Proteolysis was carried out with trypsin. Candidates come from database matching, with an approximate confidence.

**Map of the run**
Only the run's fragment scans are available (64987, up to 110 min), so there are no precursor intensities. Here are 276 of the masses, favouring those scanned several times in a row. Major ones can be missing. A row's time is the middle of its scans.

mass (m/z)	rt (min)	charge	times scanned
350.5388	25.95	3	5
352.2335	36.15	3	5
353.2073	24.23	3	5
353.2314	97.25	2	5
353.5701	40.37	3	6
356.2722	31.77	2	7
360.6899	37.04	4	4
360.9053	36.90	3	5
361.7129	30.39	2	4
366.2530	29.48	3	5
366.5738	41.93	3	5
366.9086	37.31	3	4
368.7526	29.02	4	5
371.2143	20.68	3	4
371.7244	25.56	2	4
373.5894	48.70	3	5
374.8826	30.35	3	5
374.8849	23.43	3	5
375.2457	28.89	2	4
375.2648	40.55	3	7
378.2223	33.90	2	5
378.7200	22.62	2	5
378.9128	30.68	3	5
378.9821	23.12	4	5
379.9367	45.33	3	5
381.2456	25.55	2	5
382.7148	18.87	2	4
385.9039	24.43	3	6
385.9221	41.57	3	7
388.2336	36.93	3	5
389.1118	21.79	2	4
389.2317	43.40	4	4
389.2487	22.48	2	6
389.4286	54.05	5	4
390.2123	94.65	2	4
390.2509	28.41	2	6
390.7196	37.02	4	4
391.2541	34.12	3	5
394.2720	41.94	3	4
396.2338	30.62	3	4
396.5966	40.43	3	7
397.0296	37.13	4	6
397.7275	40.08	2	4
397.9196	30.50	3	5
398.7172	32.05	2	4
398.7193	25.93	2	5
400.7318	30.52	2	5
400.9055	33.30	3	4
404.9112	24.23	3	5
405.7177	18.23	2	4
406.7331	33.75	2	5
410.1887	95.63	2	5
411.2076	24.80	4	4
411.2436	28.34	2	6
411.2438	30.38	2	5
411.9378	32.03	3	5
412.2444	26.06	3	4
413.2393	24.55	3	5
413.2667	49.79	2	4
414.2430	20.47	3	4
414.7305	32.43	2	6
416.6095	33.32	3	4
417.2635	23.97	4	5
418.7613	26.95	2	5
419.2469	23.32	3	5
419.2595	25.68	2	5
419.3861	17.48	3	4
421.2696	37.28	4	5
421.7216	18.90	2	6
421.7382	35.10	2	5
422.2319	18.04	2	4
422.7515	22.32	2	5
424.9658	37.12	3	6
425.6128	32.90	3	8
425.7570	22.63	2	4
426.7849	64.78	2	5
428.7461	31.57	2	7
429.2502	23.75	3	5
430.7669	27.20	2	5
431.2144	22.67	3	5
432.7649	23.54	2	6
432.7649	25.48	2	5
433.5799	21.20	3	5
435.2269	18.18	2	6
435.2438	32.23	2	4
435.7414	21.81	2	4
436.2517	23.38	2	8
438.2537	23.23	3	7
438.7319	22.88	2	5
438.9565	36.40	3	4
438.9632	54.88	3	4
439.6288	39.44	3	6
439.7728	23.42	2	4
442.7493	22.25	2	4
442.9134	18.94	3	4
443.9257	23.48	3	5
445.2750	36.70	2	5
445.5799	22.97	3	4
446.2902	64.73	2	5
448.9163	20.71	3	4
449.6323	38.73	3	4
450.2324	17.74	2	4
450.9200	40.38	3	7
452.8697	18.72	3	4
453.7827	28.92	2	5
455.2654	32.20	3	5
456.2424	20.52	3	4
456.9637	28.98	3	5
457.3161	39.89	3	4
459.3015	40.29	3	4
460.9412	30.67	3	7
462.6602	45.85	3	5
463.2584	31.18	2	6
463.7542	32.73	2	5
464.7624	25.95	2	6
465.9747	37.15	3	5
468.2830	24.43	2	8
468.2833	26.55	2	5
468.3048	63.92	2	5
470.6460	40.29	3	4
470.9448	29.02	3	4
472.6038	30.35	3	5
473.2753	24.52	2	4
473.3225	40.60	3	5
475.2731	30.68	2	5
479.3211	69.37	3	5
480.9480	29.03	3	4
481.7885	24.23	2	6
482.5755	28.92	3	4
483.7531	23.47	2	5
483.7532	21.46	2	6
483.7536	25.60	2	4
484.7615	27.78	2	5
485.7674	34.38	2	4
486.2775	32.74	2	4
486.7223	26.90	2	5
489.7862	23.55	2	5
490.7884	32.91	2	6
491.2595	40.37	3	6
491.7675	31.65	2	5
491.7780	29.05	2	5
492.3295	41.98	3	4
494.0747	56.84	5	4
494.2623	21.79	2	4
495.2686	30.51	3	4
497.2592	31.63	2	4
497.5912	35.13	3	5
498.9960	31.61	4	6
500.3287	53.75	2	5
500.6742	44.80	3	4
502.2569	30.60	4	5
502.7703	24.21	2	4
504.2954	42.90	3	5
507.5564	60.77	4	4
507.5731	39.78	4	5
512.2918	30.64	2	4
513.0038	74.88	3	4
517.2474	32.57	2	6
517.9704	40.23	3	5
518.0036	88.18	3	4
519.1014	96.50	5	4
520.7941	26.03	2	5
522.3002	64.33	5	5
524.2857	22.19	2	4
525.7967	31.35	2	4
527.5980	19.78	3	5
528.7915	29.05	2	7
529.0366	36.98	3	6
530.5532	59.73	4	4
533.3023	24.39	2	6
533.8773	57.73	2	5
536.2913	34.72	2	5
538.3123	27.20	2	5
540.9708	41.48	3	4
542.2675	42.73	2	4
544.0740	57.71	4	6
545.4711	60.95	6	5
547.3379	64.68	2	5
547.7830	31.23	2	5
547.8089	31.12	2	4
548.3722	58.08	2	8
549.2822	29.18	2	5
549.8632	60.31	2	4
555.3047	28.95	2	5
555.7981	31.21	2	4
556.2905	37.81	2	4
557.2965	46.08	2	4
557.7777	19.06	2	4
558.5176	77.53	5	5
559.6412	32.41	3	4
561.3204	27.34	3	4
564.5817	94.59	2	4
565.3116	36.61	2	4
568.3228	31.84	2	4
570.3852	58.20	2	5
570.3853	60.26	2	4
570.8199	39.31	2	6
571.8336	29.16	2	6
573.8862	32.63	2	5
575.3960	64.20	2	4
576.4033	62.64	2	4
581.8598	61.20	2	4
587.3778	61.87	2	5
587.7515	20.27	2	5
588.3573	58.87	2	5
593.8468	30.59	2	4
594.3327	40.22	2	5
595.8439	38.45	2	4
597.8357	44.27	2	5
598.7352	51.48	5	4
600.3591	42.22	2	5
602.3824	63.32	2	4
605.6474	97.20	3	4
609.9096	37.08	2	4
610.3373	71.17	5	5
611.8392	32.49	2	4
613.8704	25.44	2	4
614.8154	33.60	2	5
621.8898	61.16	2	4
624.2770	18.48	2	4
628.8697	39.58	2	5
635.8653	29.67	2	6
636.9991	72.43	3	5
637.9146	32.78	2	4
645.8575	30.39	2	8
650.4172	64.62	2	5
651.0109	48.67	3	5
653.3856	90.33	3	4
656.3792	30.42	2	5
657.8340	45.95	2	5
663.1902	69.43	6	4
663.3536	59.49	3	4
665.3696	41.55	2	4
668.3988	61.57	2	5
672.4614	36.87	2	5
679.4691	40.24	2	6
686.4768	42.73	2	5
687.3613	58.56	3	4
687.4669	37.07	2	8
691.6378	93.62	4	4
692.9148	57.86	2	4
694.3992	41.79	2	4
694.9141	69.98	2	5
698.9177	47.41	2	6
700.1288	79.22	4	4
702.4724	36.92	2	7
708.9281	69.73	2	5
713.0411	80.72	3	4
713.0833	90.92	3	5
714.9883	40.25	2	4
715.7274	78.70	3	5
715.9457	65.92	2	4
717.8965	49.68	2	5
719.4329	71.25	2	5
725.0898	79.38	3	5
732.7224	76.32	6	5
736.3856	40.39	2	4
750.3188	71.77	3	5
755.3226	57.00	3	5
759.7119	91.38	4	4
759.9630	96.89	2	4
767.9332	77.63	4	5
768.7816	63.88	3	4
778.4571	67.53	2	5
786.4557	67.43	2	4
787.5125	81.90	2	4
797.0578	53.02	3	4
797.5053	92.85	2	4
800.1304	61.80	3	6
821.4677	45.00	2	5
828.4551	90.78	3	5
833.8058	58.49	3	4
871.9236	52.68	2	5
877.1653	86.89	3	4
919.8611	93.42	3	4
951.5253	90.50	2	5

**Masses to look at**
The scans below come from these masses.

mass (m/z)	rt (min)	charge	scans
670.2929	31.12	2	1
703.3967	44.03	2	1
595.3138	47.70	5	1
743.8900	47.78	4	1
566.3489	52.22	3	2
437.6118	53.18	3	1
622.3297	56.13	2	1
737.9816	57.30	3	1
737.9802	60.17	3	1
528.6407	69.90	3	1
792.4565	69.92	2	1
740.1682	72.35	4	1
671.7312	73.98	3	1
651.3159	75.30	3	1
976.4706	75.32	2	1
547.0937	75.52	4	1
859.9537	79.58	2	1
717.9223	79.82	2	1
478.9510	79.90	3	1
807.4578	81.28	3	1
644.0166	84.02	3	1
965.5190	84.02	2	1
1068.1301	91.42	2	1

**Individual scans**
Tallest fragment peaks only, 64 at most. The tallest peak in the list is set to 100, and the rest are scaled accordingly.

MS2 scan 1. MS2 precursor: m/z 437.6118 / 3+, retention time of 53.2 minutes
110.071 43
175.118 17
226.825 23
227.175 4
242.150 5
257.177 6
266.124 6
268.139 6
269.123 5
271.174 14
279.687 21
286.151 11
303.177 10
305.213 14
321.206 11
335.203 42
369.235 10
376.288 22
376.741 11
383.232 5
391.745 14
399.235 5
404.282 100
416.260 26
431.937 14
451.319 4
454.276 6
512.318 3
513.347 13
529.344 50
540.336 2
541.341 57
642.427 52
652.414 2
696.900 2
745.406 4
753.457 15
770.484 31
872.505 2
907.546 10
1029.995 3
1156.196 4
Assignments: 175.118: y1 | 303.177: y2 | 416.260: y3 | 529.344: y4 | 642.427: y5 | 770.484: y6 | 907.546: y7 | 454.276: y7²⁺ | 404.282: b1 | 541.341: b2 | 271.174: b2²⁺ | 335.203: b3²⁺ | 391.745: b4²⁺ | 286.151: y2-NH3 | 399.235: y3-NH3 | 512.318: y4-NH3 | 753.457: y6-NH3 | 383.232: b4-NH3²⁺ | 376.288: a1 | 513.347: a2 | 431.937: parent-NH3³⁺ | 227.175: internal LL | 242.150: internal QL | 266.124: internal HQ | 110.071: Imm-H | 305.213: intact tag
Interpretation: (tmtpro)-VHQLLLQR - 0.99

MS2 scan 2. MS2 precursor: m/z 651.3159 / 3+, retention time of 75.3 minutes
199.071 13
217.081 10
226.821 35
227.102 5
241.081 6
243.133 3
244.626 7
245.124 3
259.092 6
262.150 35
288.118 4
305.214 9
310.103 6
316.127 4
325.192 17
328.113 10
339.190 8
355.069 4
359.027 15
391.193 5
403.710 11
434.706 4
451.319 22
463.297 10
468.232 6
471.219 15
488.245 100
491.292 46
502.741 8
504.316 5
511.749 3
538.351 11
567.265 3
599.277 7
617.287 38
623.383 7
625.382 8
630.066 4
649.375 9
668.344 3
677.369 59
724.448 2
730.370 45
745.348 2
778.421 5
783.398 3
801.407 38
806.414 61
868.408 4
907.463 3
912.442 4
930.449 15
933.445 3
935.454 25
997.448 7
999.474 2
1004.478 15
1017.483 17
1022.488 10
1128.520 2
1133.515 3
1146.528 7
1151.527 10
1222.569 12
Assignments: 262.150: y2 | 391.193: y3 | 488.245: y4 | 244.626: y4²⁺ | 617.287: y5 | 730.370: y6 | 801.407: y7 | 930.449: y8 | 1017.483: y9 | 1146.528: y10 | 491.292: b1 | 677.369: b2 | 806.414: b3 | 935.454: b4 | 1022.488: b5 | 1151.527: b6 | 1222.569: b7 | 245.124: y2-NH3 | 471.219: y4-NH3 | 599.277: y5-H2O | 783.398: y7-H2O | 912.442: y8-H2O | 999.474: y9-H2O | 1128.520: y10-H2O | 1004.478: b5-H2O | 1133.515: b6-H2O | 463.297: a1 | 649.375: a2 | 778.421: a3 | 907.463: a4 | 199.071: internal ES-H2O | 217.081: internal ES | 227.102: internal EP | 241.081: internal EE-H2O | 243.133: internal LE | 259.092: internal EE | 288.118: internal SEA | 316.127: internal WE | 305.214: intact tag
Interpretation: (tmtpro)-WWEESEALEPESR - 0.99

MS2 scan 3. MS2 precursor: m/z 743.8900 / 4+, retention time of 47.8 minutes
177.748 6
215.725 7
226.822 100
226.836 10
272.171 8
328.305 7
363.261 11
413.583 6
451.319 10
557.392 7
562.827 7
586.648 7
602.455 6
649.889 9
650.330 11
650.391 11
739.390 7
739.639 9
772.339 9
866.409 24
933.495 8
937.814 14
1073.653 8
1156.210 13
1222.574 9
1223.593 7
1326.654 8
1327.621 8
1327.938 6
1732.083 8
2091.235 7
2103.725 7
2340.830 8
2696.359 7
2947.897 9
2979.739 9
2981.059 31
Assignments: 451.319: y1 | 649.889: y5²⁺ | 933.495: y10²⁺ | 650.330: b3 | 866.409: b5 | 1222.574: b8 | 772.339: b11-H2O²⁺ | 739.390: parent-H2O⁴⁺ | 739.639: parent-NH3⁴⁺ | 650.391: y5²⁺+i
Interpretation: (tmtpro)-TEDTDLQDDSHIDK(tmtpro)HYK(tmtpro) - 0.90

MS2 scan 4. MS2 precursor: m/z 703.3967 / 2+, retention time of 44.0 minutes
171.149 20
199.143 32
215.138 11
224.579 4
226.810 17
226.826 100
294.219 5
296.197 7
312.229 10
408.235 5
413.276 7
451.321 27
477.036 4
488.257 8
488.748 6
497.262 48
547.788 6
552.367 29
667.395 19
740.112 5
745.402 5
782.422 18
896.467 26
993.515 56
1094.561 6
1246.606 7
Assignments: 451.321: y1 | 552.367: y2 | 667.395: y3 | 782.422: y4 | 896.467: y5 | 993.515: y6 | 497.262: y6²⁺ | 1094.561: y7 | 547.788: y7²⁺ | 199.143: b2 | 312.229: b3 | 413.276: b4 | 488.257: y6-H2O²⁺ | 488.748: y6-NH3²⁺ | 294.219: b3-H2O | 171.149: a2 | 215.138: internal LT
Interpretation: VVLTPNDDTK(tmtpro) - 0.99

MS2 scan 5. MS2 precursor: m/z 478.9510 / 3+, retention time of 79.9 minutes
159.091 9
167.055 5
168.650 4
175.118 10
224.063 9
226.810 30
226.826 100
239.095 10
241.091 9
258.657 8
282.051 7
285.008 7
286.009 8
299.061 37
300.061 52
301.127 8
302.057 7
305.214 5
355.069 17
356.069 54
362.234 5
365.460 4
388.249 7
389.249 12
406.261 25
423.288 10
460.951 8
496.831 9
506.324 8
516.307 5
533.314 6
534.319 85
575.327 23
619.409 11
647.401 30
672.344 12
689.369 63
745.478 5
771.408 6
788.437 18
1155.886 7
Assignments: 175.118: y1 | 389.249: y3 | 575.327: y4 | 689.369: y5 | 788.437: y6 | 406.261: b1 | 534.319: b2 | 647.401: b3 | 672.344: y5-NH3 | 771.408: y6-NH3 | 516.307: b2-H2O | 506.324: a2 | 619.409: a3 | 301.127: internal NW | 159.091: Imm-W | 305.214: intact tag
Interpretation: (tmtpro)-TQIVNWLTR - 0.99

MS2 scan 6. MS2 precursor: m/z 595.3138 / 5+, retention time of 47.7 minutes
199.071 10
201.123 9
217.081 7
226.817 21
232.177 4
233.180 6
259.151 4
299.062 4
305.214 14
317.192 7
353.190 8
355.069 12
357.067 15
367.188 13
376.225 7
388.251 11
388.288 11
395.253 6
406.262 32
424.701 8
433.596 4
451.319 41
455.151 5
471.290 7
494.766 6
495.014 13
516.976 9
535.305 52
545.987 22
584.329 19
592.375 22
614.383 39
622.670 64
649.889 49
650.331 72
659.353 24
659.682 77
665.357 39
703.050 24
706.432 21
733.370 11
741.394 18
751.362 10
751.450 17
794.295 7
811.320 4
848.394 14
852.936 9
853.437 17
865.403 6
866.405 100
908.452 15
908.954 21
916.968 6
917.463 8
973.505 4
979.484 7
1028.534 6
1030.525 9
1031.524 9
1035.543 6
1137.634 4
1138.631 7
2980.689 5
Same neutral mass as scan 3, at another charge and at about the same time. Recurring here: scan 3's b3, b5, y1 and y5²⁺.
Assignments: 451.319: y1 | 614.383: y2 | 376.225: y3²⁺ | 592.375: y4²⁺ | 395.253: y4³⁺ | 649.889: y5²⁺ | 433.596: y5³⁺ | 706.432: y6²⁺ | 471.290: y6³⁺ | 516.976: y7³⁺ | 545.987: y8³⁺ | 584.329: y9³⁺ | 622.670: y10³⁺ | 665.357: y11³⁺ | 703.050: y12³⁺ | 741.394: y13³⁺ | 406.262: b1 | 535.305: b2 | 650.331: b3 | 866.405: b5 | 979.484: b6 | 733.370: b4-H2O | 848.394: b5-H2O | 199.071: internal DT-H2O | 217.081: internal DT | 455.151: internal DDSH | 305.214: intact tag
Interpretation: (tmtpro)-TEDTDLQDDSHIDK(tmtpro)HYK(tmtpro) - 0.99

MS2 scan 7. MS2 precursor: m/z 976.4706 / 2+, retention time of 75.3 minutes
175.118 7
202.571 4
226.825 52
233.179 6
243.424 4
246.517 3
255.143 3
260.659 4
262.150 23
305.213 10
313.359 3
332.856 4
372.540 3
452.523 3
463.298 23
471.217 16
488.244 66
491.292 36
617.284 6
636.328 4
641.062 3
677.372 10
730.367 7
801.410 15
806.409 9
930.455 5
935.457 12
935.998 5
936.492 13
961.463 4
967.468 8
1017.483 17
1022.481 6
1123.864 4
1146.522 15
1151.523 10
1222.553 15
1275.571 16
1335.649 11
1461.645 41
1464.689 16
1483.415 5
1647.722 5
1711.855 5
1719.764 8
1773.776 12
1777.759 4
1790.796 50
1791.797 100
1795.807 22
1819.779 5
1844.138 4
Same neutral mass as scan 2, in a different charge state and at about the same time. The peaks in common include scan 2's y2, y4, y5, y6, y7, y8, y9 and y10.
Assignments: 175.118: y1 | 262.150: y2 | 488.244: y4 | 617.284: y5 | 730.367: y6 | 801.410: y7 | 930.455: y8 | 1017.483: y9 | 1146.522: y10 | 1275.571: y11 | 1461.645: y12 | 491.292: b1 | 677.372: b2 | 806.409: b3 | 935.457: b4 | 1022.481: b5 | 1151.523: b6 | 1222.553: b7 | 1335.649: b8 | 1464.689: b9 | 471.217: y4-NH3 | 463.298: a1 | 967.468: parent-H2O²⁺ | 305.213: intact tag
Interpretation: (tmtpro)-WWEESEALEPESR - 0.99

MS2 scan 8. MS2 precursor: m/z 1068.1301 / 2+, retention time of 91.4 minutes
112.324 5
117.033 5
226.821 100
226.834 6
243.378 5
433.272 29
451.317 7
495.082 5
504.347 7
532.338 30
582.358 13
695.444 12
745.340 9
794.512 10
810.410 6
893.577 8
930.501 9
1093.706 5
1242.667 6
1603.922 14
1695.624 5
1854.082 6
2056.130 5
Assignments: 451.317: y1 | 582.358: y2 | 695.444: y3 | 794.512: y4 | 893.577: y5 | 1603.922: y11 | 433.272: b1 | 532.338: b2 | 930.501: b5 | 1242.667: b8 | 504.347: a2
Interpretation: (tmtpro)-QVPWDQALVVIMK(tmtpro) - 0.99

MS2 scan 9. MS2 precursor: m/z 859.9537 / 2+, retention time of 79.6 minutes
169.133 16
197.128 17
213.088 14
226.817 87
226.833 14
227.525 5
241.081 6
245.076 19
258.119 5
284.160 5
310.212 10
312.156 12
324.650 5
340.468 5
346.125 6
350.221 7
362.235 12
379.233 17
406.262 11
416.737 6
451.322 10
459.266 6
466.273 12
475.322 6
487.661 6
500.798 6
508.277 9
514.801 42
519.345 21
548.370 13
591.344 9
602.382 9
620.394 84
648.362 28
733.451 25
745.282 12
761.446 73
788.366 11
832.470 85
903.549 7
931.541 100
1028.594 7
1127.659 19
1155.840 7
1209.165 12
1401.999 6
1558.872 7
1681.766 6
Assignments: 788.366: y7 | 406.262: b1 | 519.345: b2 | 620.394: b3 | 832.470: b5 | 931.541: b6 | 1028.594: b7 | 1127.659: b8 | 245.076: y2-H2O | 602.382: b3-H2O | 903.549: a6 | 310.212: internal PVL | 312.156: internal PDV | 346.125: internal SEE | 508.277: internal PDVPV
Interpretation: (tmtpro)-TLTPDVPVLSEED - 0.99

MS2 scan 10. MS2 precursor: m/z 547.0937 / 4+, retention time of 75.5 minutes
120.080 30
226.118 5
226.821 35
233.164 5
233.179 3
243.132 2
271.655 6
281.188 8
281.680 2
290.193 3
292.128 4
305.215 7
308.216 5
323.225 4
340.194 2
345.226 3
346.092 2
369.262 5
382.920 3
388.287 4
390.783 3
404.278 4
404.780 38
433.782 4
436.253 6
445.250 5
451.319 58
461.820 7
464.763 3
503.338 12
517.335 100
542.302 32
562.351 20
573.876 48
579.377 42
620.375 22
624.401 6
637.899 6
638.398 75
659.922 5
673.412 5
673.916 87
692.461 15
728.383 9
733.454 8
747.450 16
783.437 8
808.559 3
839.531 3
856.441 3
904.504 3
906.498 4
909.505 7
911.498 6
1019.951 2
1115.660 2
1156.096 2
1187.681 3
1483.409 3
Assignments: 451.319: y1 | 579.377: y2 | 290.193: y2²⁺ | 692.461: y3 | 839.531: y4 | 369.262: b1²⁺ | 808.559: b2 | 404.780: b2²⁺ | 517.335: b4²⁺ | 573.876: b5²⁺ | 638.398: b6²⁺ | 673.916: b7²⁺ | 747.450: b8²⁺ | 562.351: y2-NH3 | 281.680: y2-NH3²⁺ | 226.118: internal PQ | 243.132: internal IE | 120.080: Imm-F | 305.215: intact tag
Interpretation: (tmtpro)-K(tmtpro)APQIEAFLQK(tmtpro) - 0.99
Probably mixed in: (tmtpro)-MLAYQWPGNVR [z=3] - 445.250: y4 | 542.302: y5 | 620.375: b3 | 728.383: y6 | 783.437: b4 | 856.441: y7 | 911.498: b5

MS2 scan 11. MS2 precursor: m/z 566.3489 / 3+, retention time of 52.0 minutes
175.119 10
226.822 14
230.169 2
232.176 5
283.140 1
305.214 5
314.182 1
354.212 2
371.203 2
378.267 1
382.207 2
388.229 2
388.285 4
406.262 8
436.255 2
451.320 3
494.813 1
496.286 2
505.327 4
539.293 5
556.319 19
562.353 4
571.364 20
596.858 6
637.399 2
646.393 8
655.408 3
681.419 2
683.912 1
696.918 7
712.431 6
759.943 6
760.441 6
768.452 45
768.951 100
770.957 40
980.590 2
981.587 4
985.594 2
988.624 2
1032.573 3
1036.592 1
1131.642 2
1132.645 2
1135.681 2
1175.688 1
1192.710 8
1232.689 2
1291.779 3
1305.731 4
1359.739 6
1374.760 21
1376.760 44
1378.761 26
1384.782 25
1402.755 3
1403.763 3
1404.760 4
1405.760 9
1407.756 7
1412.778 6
Assignments: 175.119: y1 | 388.229: y4 | 556.319: y6 | 988.624: y7 | 494.813: y7²⁺ | 1135.681: y8 | 1192.710: y9 | 596.858: y9²⁺ | 1291.779: y10 | 646.393: y10²⁺ | 406.262: b1 | 505.327: b2 | 562.353: b3 | 571.364: b5²⁺ | 655.408: b7²⁺ | 683.912: b8²⁺ | 712.431: b9²⁺ | 314.182: y3-NH3 | 371.203: y4-NH3 | 539.293: y6-NH3 | 1175.688: y9-NH3 | 378.267: a1 | 283.140: internal PAGG | 382.207: internal PAGGV | 637.399: internal GFK(tmtpro) | 305.214: intact tag
Interpretation: (tmtpro)-TVGFK(tmtpro)PAGGVR - 0.99

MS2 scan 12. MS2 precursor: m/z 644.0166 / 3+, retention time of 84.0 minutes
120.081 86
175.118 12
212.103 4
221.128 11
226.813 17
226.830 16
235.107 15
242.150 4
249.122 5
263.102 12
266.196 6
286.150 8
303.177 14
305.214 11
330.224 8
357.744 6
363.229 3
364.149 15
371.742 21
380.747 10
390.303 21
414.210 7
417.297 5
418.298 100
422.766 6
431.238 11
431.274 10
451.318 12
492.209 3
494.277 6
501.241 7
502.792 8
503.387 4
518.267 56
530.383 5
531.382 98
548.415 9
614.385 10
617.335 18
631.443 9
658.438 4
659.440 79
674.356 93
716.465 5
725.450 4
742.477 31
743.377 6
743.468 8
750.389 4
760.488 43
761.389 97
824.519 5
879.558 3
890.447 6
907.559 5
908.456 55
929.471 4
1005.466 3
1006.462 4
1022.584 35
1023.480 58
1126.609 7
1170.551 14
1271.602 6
Assignments: 175.118: y1 | 303.177: y3 | 431.238: y4 | 518.267: y5 | 617.335: y6 | 674.356: y7 | 761.389: y8 | 908.456: y9 | 1023.480: y10 | 1170.551: y11 | 1271.602: y12 | 418.298: b1 | 531.382: b2 | 659.440: b3 | 760.488: b4 | 907.559: b5 | 1022.584: b6 | 286.150: y3-NH3 | 414.210: y4-NH3 | 501.241: y5-NH3 | 743.377: y8-H2O | 890.447: y9-H2O | 1005.466: y10-H2O | 1006.462: y10-NH3 | 742.477: b4-H2O | 743.468: b4-NH3 | 390.303: a1 | 503.387: a2 | 631.443: a3 | 879.558: a5 | 221.128: internal TF-CO | 235.107: internal FS | 242.150: internal LQ | 249.122: internal TF | 263.102: internal FD | 364.149: internal TFD | 492.209: internal QTFD | 120.081: Imm-F | 305.214: intact tag
Interpretation: (tmtpro)-ILQTFDFSGVSQGAR - 0.99

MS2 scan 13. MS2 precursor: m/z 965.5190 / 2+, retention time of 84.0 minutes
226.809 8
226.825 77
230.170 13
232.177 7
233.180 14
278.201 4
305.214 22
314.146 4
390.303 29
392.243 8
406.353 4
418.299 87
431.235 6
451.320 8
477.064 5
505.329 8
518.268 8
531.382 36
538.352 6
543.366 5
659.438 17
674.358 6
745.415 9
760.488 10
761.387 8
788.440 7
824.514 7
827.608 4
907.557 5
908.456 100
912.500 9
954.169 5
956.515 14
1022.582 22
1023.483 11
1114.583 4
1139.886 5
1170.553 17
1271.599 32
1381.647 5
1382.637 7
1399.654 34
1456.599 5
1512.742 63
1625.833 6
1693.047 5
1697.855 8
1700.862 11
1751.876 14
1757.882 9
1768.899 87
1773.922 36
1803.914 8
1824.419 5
Same neutral mass as scan 12, in a different charge state and at about the same time. Recurring here: scan 12's y4, y5, y7, y8, y9, y10, y11 and y12.
Assignments: 431.235: y4 | 518.268: y5 | 674.358: y7 | 761.387: y8 | 908.456: y9 | 1023.483: y10 | 1170.553: y11 | 1271.599: y12 | 1399.654: y13 | 1512.742: y14 | 418.299: b1 | 531.382: b2 | 659.438: b3 | 760.488: b4 | 907.557: b5 | 1022.582: b6 | 1381.647: y13-H2O | 1382.637: y13-NH3 | 390.303: a1 | 956.515: parent-H2O²⁺ | 305.214: intact tag
Interpretation: (tmtpro)-ILQTFDFSGVSQGAR - 0.99

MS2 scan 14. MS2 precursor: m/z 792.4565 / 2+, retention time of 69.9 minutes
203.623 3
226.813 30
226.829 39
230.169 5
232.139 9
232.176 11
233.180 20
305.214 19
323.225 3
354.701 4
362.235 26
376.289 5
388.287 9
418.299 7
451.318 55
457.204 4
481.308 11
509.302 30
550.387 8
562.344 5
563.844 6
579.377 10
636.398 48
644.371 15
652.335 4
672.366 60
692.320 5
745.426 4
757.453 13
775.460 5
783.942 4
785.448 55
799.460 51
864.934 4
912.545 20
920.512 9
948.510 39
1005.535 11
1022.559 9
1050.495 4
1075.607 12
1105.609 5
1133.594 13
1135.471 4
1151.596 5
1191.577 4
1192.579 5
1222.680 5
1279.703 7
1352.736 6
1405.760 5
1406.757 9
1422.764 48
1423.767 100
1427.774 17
Assignments: 451.318: y1 | 579.377: y2 | 636.398: y3 | 799.460: y4 | 912.545: y5 | 1075.607: y6 | 1222.680: y7 | 362.235: b1 | 509.302: b2 | 672.366: b3 | 785.448: b4 | 948.510: b5 | 1005.535: b6 | 1133.594: b7 | 481.308: a2 | 644.371: a3 | 757.453: a4 | 920.512: a5 | 783.942: parent-NH3²⁺ | 305.214: intact tag
Interpretation: (tmtpro)-GFYLYGQK(tmtpro) - 0.99

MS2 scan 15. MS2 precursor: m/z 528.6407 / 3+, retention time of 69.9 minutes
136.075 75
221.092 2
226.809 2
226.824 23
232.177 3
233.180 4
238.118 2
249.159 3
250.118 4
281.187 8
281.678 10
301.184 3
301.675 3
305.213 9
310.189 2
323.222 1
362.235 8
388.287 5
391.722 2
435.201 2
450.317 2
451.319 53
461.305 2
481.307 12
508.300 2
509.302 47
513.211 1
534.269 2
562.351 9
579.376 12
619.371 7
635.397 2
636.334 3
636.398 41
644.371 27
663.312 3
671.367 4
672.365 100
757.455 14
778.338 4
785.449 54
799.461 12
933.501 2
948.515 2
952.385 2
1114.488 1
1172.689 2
Same neutral mass as scan 14, at another charge and at about the same time. The peaks in common include that scan's b2, b3, b4, b5, y1, y2, y3 and y4.
Assignments: 451.319: y1 | 579.376: y2 | 636.398: y3 | 799.461: y4 | 362.235: b1 | 509.302: b2 | 672.365: b3 | 785.449: b4 | 948.515: b5 | 562.351: y2-NH3 | 281.678: y2-NH3²⁺ | 619.371: y3-NH3 | 310.189: y3-NH3²⁺ | 391.722: y4-NH3²⁺ | 481.307: a2 | 644.371: a3 | 757.455: a4 | 221.092: internal YG | 136.075: Imm-Y | 305.213: intact tag
Interpretation: (tmtpro)-GFYLYGQK(tmtpro) - 0.99

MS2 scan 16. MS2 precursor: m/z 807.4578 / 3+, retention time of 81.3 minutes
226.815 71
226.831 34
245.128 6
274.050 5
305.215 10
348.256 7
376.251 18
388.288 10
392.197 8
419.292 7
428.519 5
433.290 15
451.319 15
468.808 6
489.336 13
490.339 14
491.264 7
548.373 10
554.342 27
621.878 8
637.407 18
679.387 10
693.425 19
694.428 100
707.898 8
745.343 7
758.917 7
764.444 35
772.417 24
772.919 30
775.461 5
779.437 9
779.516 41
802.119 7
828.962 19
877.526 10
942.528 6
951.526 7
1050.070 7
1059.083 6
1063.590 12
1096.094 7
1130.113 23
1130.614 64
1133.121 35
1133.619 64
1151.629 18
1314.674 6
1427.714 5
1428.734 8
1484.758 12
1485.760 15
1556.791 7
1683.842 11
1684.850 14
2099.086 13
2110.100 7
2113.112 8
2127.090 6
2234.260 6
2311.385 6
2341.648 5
Assignments: 764.444: y6 | 877.526: y7 | 1063.590: y9 | 1427.714: y12 | 1484.758: y13 | 1683.842: y16 | 433.290: b3²⁺ | 468.808: b4²⁺ | 554.342: b6²⁺ | 679.387: b8²⁺ | 707.898: b9²⁺ | 772.417: b10²⁺ | 828.962: b11²⁺ | 392.197: internal PFF | 491.264: internal PFFV | 305.215: intact tag | 772.919: b10²⁺+i | 1485.760: y13+i | 1684.850: y16+i
Interpretation: (tmtpro)-K(tmtpro)GAAGNYSGEIPFFVVR - 0.99

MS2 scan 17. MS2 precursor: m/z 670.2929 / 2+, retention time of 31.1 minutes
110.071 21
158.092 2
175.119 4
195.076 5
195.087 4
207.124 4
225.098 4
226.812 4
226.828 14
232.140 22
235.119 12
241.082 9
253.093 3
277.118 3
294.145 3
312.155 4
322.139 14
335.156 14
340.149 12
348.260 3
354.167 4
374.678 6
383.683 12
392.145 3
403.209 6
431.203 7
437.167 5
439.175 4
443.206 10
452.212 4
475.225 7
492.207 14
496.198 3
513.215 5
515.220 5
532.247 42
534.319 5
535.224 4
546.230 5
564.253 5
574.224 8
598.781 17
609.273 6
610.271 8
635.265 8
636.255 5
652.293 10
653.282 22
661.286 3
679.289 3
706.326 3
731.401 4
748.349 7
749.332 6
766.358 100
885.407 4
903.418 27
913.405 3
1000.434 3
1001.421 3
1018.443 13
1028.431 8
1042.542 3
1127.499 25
Assignments: no ion series assigned
Interpretation: no reliable match
Several fragments fit a peptide of similar m/z: (tmtpro)-GTAM(ox)NPVDHPHGGGEGR [z=3] - 175.119: y1 | 232.140: y2 | 475.225: y5 | 532.247: y6 | 534.319: b3 | 766.358: y8 | 903.418: y9 | 1018.443: y10

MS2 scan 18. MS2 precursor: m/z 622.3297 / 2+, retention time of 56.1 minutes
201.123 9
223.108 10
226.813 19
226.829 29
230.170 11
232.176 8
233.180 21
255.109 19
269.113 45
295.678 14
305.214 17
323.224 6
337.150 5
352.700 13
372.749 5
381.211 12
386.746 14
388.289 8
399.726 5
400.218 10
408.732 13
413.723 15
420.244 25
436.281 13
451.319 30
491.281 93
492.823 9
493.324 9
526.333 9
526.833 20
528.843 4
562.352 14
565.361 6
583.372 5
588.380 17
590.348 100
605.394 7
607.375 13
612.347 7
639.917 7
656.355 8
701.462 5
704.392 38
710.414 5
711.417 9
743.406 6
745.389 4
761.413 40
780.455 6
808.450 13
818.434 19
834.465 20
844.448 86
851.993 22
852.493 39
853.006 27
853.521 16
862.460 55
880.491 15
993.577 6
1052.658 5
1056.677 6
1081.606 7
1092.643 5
Assignments: 269.113: y2 | 420.244: b1 | 491.281: b2 | 590.348: b3 | 704.392: b4 | 761.413: b5 | 862.460: b6 | 743.406: b5-H2O | 844.448: b6-H2O | 562.352: a3 | 834.465: a6 | 201.123: internal IS | 305.214: intact tag
Interpretation: (tmtpro)-DAVNGTISY - 0.99

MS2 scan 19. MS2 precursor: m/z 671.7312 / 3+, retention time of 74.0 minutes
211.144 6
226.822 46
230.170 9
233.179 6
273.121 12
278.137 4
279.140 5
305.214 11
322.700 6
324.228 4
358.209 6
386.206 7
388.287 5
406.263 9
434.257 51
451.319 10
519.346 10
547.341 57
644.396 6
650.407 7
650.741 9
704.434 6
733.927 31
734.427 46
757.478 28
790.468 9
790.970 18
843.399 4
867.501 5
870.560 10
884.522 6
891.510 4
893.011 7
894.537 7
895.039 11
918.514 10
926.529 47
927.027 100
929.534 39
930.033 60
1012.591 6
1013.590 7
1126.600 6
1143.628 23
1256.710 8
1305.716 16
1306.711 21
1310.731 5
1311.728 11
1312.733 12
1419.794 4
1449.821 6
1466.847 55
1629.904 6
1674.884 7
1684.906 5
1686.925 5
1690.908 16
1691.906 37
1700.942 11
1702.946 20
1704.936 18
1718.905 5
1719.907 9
Assignments: 884.522: y4 | 1012.591: y5 | 1143.628: y6 | 1256.710: y7 | 1466.847: y9 | 733.927: y9²⁺ | 790.468: y10²⁺ | 434.257: b1 | 547.341: b2 | 644.396: b3 | 757.478: b4 | 870.560: b5 | 704.434: y3-NH3 | 867.501: y4-NH3 | 1126.600: y6-NH3 | 1449.821: y9-NH3 | 406.263: a1 | 519.346: a2 | 324.228: internal IPL | 305.214: intact tag | 734.427: y9²⁺+i | 1013.590: y5+i
Interpretation: (tmtpro)-EIPLIMQYNK(tmtpro)R - 0.99

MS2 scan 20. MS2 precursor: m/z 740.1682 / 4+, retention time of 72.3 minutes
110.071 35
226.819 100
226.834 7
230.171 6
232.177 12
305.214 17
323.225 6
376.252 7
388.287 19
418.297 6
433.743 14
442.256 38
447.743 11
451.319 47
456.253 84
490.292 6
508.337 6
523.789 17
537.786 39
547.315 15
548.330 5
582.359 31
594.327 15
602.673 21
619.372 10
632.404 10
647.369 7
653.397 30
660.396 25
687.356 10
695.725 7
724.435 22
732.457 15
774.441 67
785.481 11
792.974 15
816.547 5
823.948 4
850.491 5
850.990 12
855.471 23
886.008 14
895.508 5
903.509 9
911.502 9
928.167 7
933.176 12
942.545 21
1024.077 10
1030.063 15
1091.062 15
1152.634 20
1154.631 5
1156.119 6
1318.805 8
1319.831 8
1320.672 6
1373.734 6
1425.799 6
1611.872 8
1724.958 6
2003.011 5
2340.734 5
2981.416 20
Assignments: 451.319: y1 | 582.359: y2 | 653.397: y3 | 724.435: y4 | 855.471: y5 | 1152.634: y8 | 792.974: y9²⁺ | 850.491: y10²⁺ | 886.008: y11²⁺ | 942.545: y12²⁺ | 1024.077: y13²⁺ | 376.252: b1 | 490.292: b2 | 547.315: b3 | 660.396: b4 | 774.441: b5 | 911.502: b6 | 456.253: b6²⁺ | 537.786: b7²⁺ | 594.327: b8²⁺ | 687.356: b10²⁺ | 903.509: b11²⁺ | 602.673: b11³⁺ | 447.743: b6-NH3²⁺ | 632.404: a4 | 619.372: internal ADK(tmtpro) | 732.457: internal LADK(tmtpro) | 110.071: Imm-H | 305.214: intact tag
Interpretation: (tmtpro)-ANGLNHYLADK(tmtpro)PTVMAAMK(tmtpro) - 0.99

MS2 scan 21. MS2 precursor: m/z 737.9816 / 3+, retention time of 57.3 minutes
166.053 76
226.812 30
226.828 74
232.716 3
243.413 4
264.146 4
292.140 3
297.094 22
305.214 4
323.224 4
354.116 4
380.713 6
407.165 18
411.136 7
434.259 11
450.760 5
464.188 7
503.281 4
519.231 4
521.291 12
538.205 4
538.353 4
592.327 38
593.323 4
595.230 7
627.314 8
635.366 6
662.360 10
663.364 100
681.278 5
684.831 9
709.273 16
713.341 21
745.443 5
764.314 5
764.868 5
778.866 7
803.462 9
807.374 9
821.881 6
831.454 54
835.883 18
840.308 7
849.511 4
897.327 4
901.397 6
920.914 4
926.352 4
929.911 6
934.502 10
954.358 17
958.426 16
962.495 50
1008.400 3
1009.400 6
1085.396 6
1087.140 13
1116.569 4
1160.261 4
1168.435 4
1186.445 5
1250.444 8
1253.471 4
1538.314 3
Assignments: 166.053: y1 | 297.094: y2 | 354.116: y3 | 411.136: y4 | 1250.444: y13 | 434.259: b1 | 521.291: b2 | 592.327: b3 | 663.364: b4 | 831.454: b6 | 962.495: b7 | 1116.569: b9 | 627.314: b10²⁺ | 684.831: b11²⁺ | 713.341: b12²⁺ | 778.866: b13²⁺ | 807.374: b14²⁺ | 835.883: b15²⁺ | 901.397: b16²⁺ | 929.911: b17²⁺ | 958.426: b18²⁺ | 1186.445: y13-CH4SO | 503.281: b2-H2O | 920.914: b17-H2O²⁺ | 635.366: a4 | 803.462: a6 | 934.502: a7 | 292.140: internal PGH | 407.165: internal PGHD | 464.188: internal PGHDG | 595.230: internal PGHDGM | 305.214: intact tag
Interpretation: (tmtpro)-ESAAPAMPGHDGMGGMGGMM(ox) - 0.98

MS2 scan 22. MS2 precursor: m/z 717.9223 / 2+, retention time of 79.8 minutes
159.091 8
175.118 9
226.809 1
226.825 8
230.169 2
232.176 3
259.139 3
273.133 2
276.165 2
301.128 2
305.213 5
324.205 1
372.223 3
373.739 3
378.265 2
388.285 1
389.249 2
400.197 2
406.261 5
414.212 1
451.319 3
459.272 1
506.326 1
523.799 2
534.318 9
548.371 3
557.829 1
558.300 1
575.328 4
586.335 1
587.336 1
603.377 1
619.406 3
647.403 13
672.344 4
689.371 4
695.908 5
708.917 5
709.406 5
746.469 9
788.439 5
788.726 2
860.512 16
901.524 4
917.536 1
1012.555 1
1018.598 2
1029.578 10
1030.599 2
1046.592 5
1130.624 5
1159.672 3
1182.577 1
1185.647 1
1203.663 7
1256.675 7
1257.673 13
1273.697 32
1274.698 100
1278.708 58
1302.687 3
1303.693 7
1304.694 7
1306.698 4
The same neutral mass as scan 5, in a different charge state and at about the same time. The peaks in common include scan 5's b1, b2, b3, y1, y3, y4, y5 and y6.
Assignments: 175.118: y1 | 276.165: y2 | 389.249: y3 | 575.328: y4 | 689.371: y5 | 788.439: y6 | 901.524: y7 | 1029.578: y8 | 406.261: b1 | 534.318: b2 | 647.403: b3 | 746.469: b4 | 860.512: b5 | 1046.592: b6 | 1159.672: b7 | 259.139: y2-NH3 | 372.223: y3-NH3 | 558.300: y4-NH3 | 672.344: y5-NH3 | 1012.555: y8-NH3 | 378.265: a1 | 506.326: a2 | 619.406: a3 | 1018.598: a6 | 708.917: parent-H2O²⁺ | 709.406: parent-NH3²⁺ | 400.197: internal VNW | 414.212: internal NWL | 159.091: Imm-W | 305.213: intact tag
Interpretation: (tmtpro)-TQIVNWLTR - 0.99

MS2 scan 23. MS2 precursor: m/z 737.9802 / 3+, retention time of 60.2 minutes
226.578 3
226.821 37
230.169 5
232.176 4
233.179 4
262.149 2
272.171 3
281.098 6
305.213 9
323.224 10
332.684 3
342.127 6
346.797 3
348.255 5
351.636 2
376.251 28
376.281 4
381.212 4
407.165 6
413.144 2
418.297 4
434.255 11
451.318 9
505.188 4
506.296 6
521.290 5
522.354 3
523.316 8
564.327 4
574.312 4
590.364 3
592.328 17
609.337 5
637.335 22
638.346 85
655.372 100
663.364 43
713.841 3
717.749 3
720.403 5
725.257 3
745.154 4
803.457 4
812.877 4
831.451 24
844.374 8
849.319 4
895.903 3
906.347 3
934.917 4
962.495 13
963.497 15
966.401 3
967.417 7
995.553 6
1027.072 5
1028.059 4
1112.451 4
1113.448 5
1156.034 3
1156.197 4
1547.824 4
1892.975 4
Assignments: 281.098: y2 | 434.255: b1 | 521.290: b2 | 592.328: b3 | 663.364: b4 | 831.451: b6 | 962.495: b7 | 717.749: y15-H2O²⁺ | 574.312: b3-H2O | 564.327: a3 | 803.457: a6 | 407.165: internal PGHD | 305.213: intact tag | 963.497: b7+i
Interpretation: (tmtpro)-ESAAPAMPGHDGM(ox)GGMGGMM - 0.40; or (tmtpro)-ESAAPAMPGHDGMGGM(ox)GGMM - 0.35; or (tmtpro)-ESAAPAMPGHDGMGGMGGM(ox)M - 0.05
The peaks do not settle the modification site.

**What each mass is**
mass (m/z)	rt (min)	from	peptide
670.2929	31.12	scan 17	not assigned
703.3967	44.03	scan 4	VVLTPNDDTK(tmtpro)
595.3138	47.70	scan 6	(tmtpro)-TEDTDLQDDSHIDK(tmtpro)HYK(tmtpro)
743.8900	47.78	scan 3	(tmtpro)-TEDTDLQDDSHIDK(tmtpro)HYK(tmtpro)
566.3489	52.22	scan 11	(tmtpro)-TVGFK(tmtpro)PAGGVR
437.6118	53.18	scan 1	(tmtpro)-VHQLLLQR
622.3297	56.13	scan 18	(tmtpro)-DAVNGTISY
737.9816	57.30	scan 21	(tmtpro)-ESAAPAMPGHDGMGGMGGMM(ox)
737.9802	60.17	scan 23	(tmtpro)-ESAAPAMPGHDGM(ox)GGMGGMM (site uncertain)
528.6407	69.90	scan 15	(tmtpro)-GFYLYGQK(tmtpro)
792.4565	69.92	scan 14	(tmtpro)-GFYLYGQK(tmtpro)
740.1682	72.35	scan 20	(tmtpro)-ANGLNHYLADK(tmtpro)PTVMAAMK(tmtpro)
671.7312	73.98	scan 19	(tmtpro)-EIPLIMQYNK(tmtpro)R
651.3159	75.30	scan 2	(tmtpro)-WWEESEALEPESR
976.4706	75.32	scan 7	(tmtpro)-WWEESEALEPESR
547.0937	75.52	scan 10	(tmtpro)-K(tmtpro)APQIEAFLQK(tmtpro)
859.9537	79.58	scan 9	(tmtpro)-TLTPDVPVLSEED
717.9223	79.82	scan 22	(tmtpro)-TQIVNWLTR
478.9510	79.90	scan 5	(tmtpro)-TQIVNWLTR
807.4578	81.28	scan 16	(tmtpro)-K(tmtpro)GAAGNYSGEIPFFVVR
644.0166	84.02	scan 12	(tmtpro)-ILQTFDFSGVSQGAR
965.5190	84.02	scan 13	(tmtpro)-ILQTFDFSGVSQGAR
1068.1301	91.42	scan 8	(tmtpro)-QVPWDQALVVIMK(tmtpro)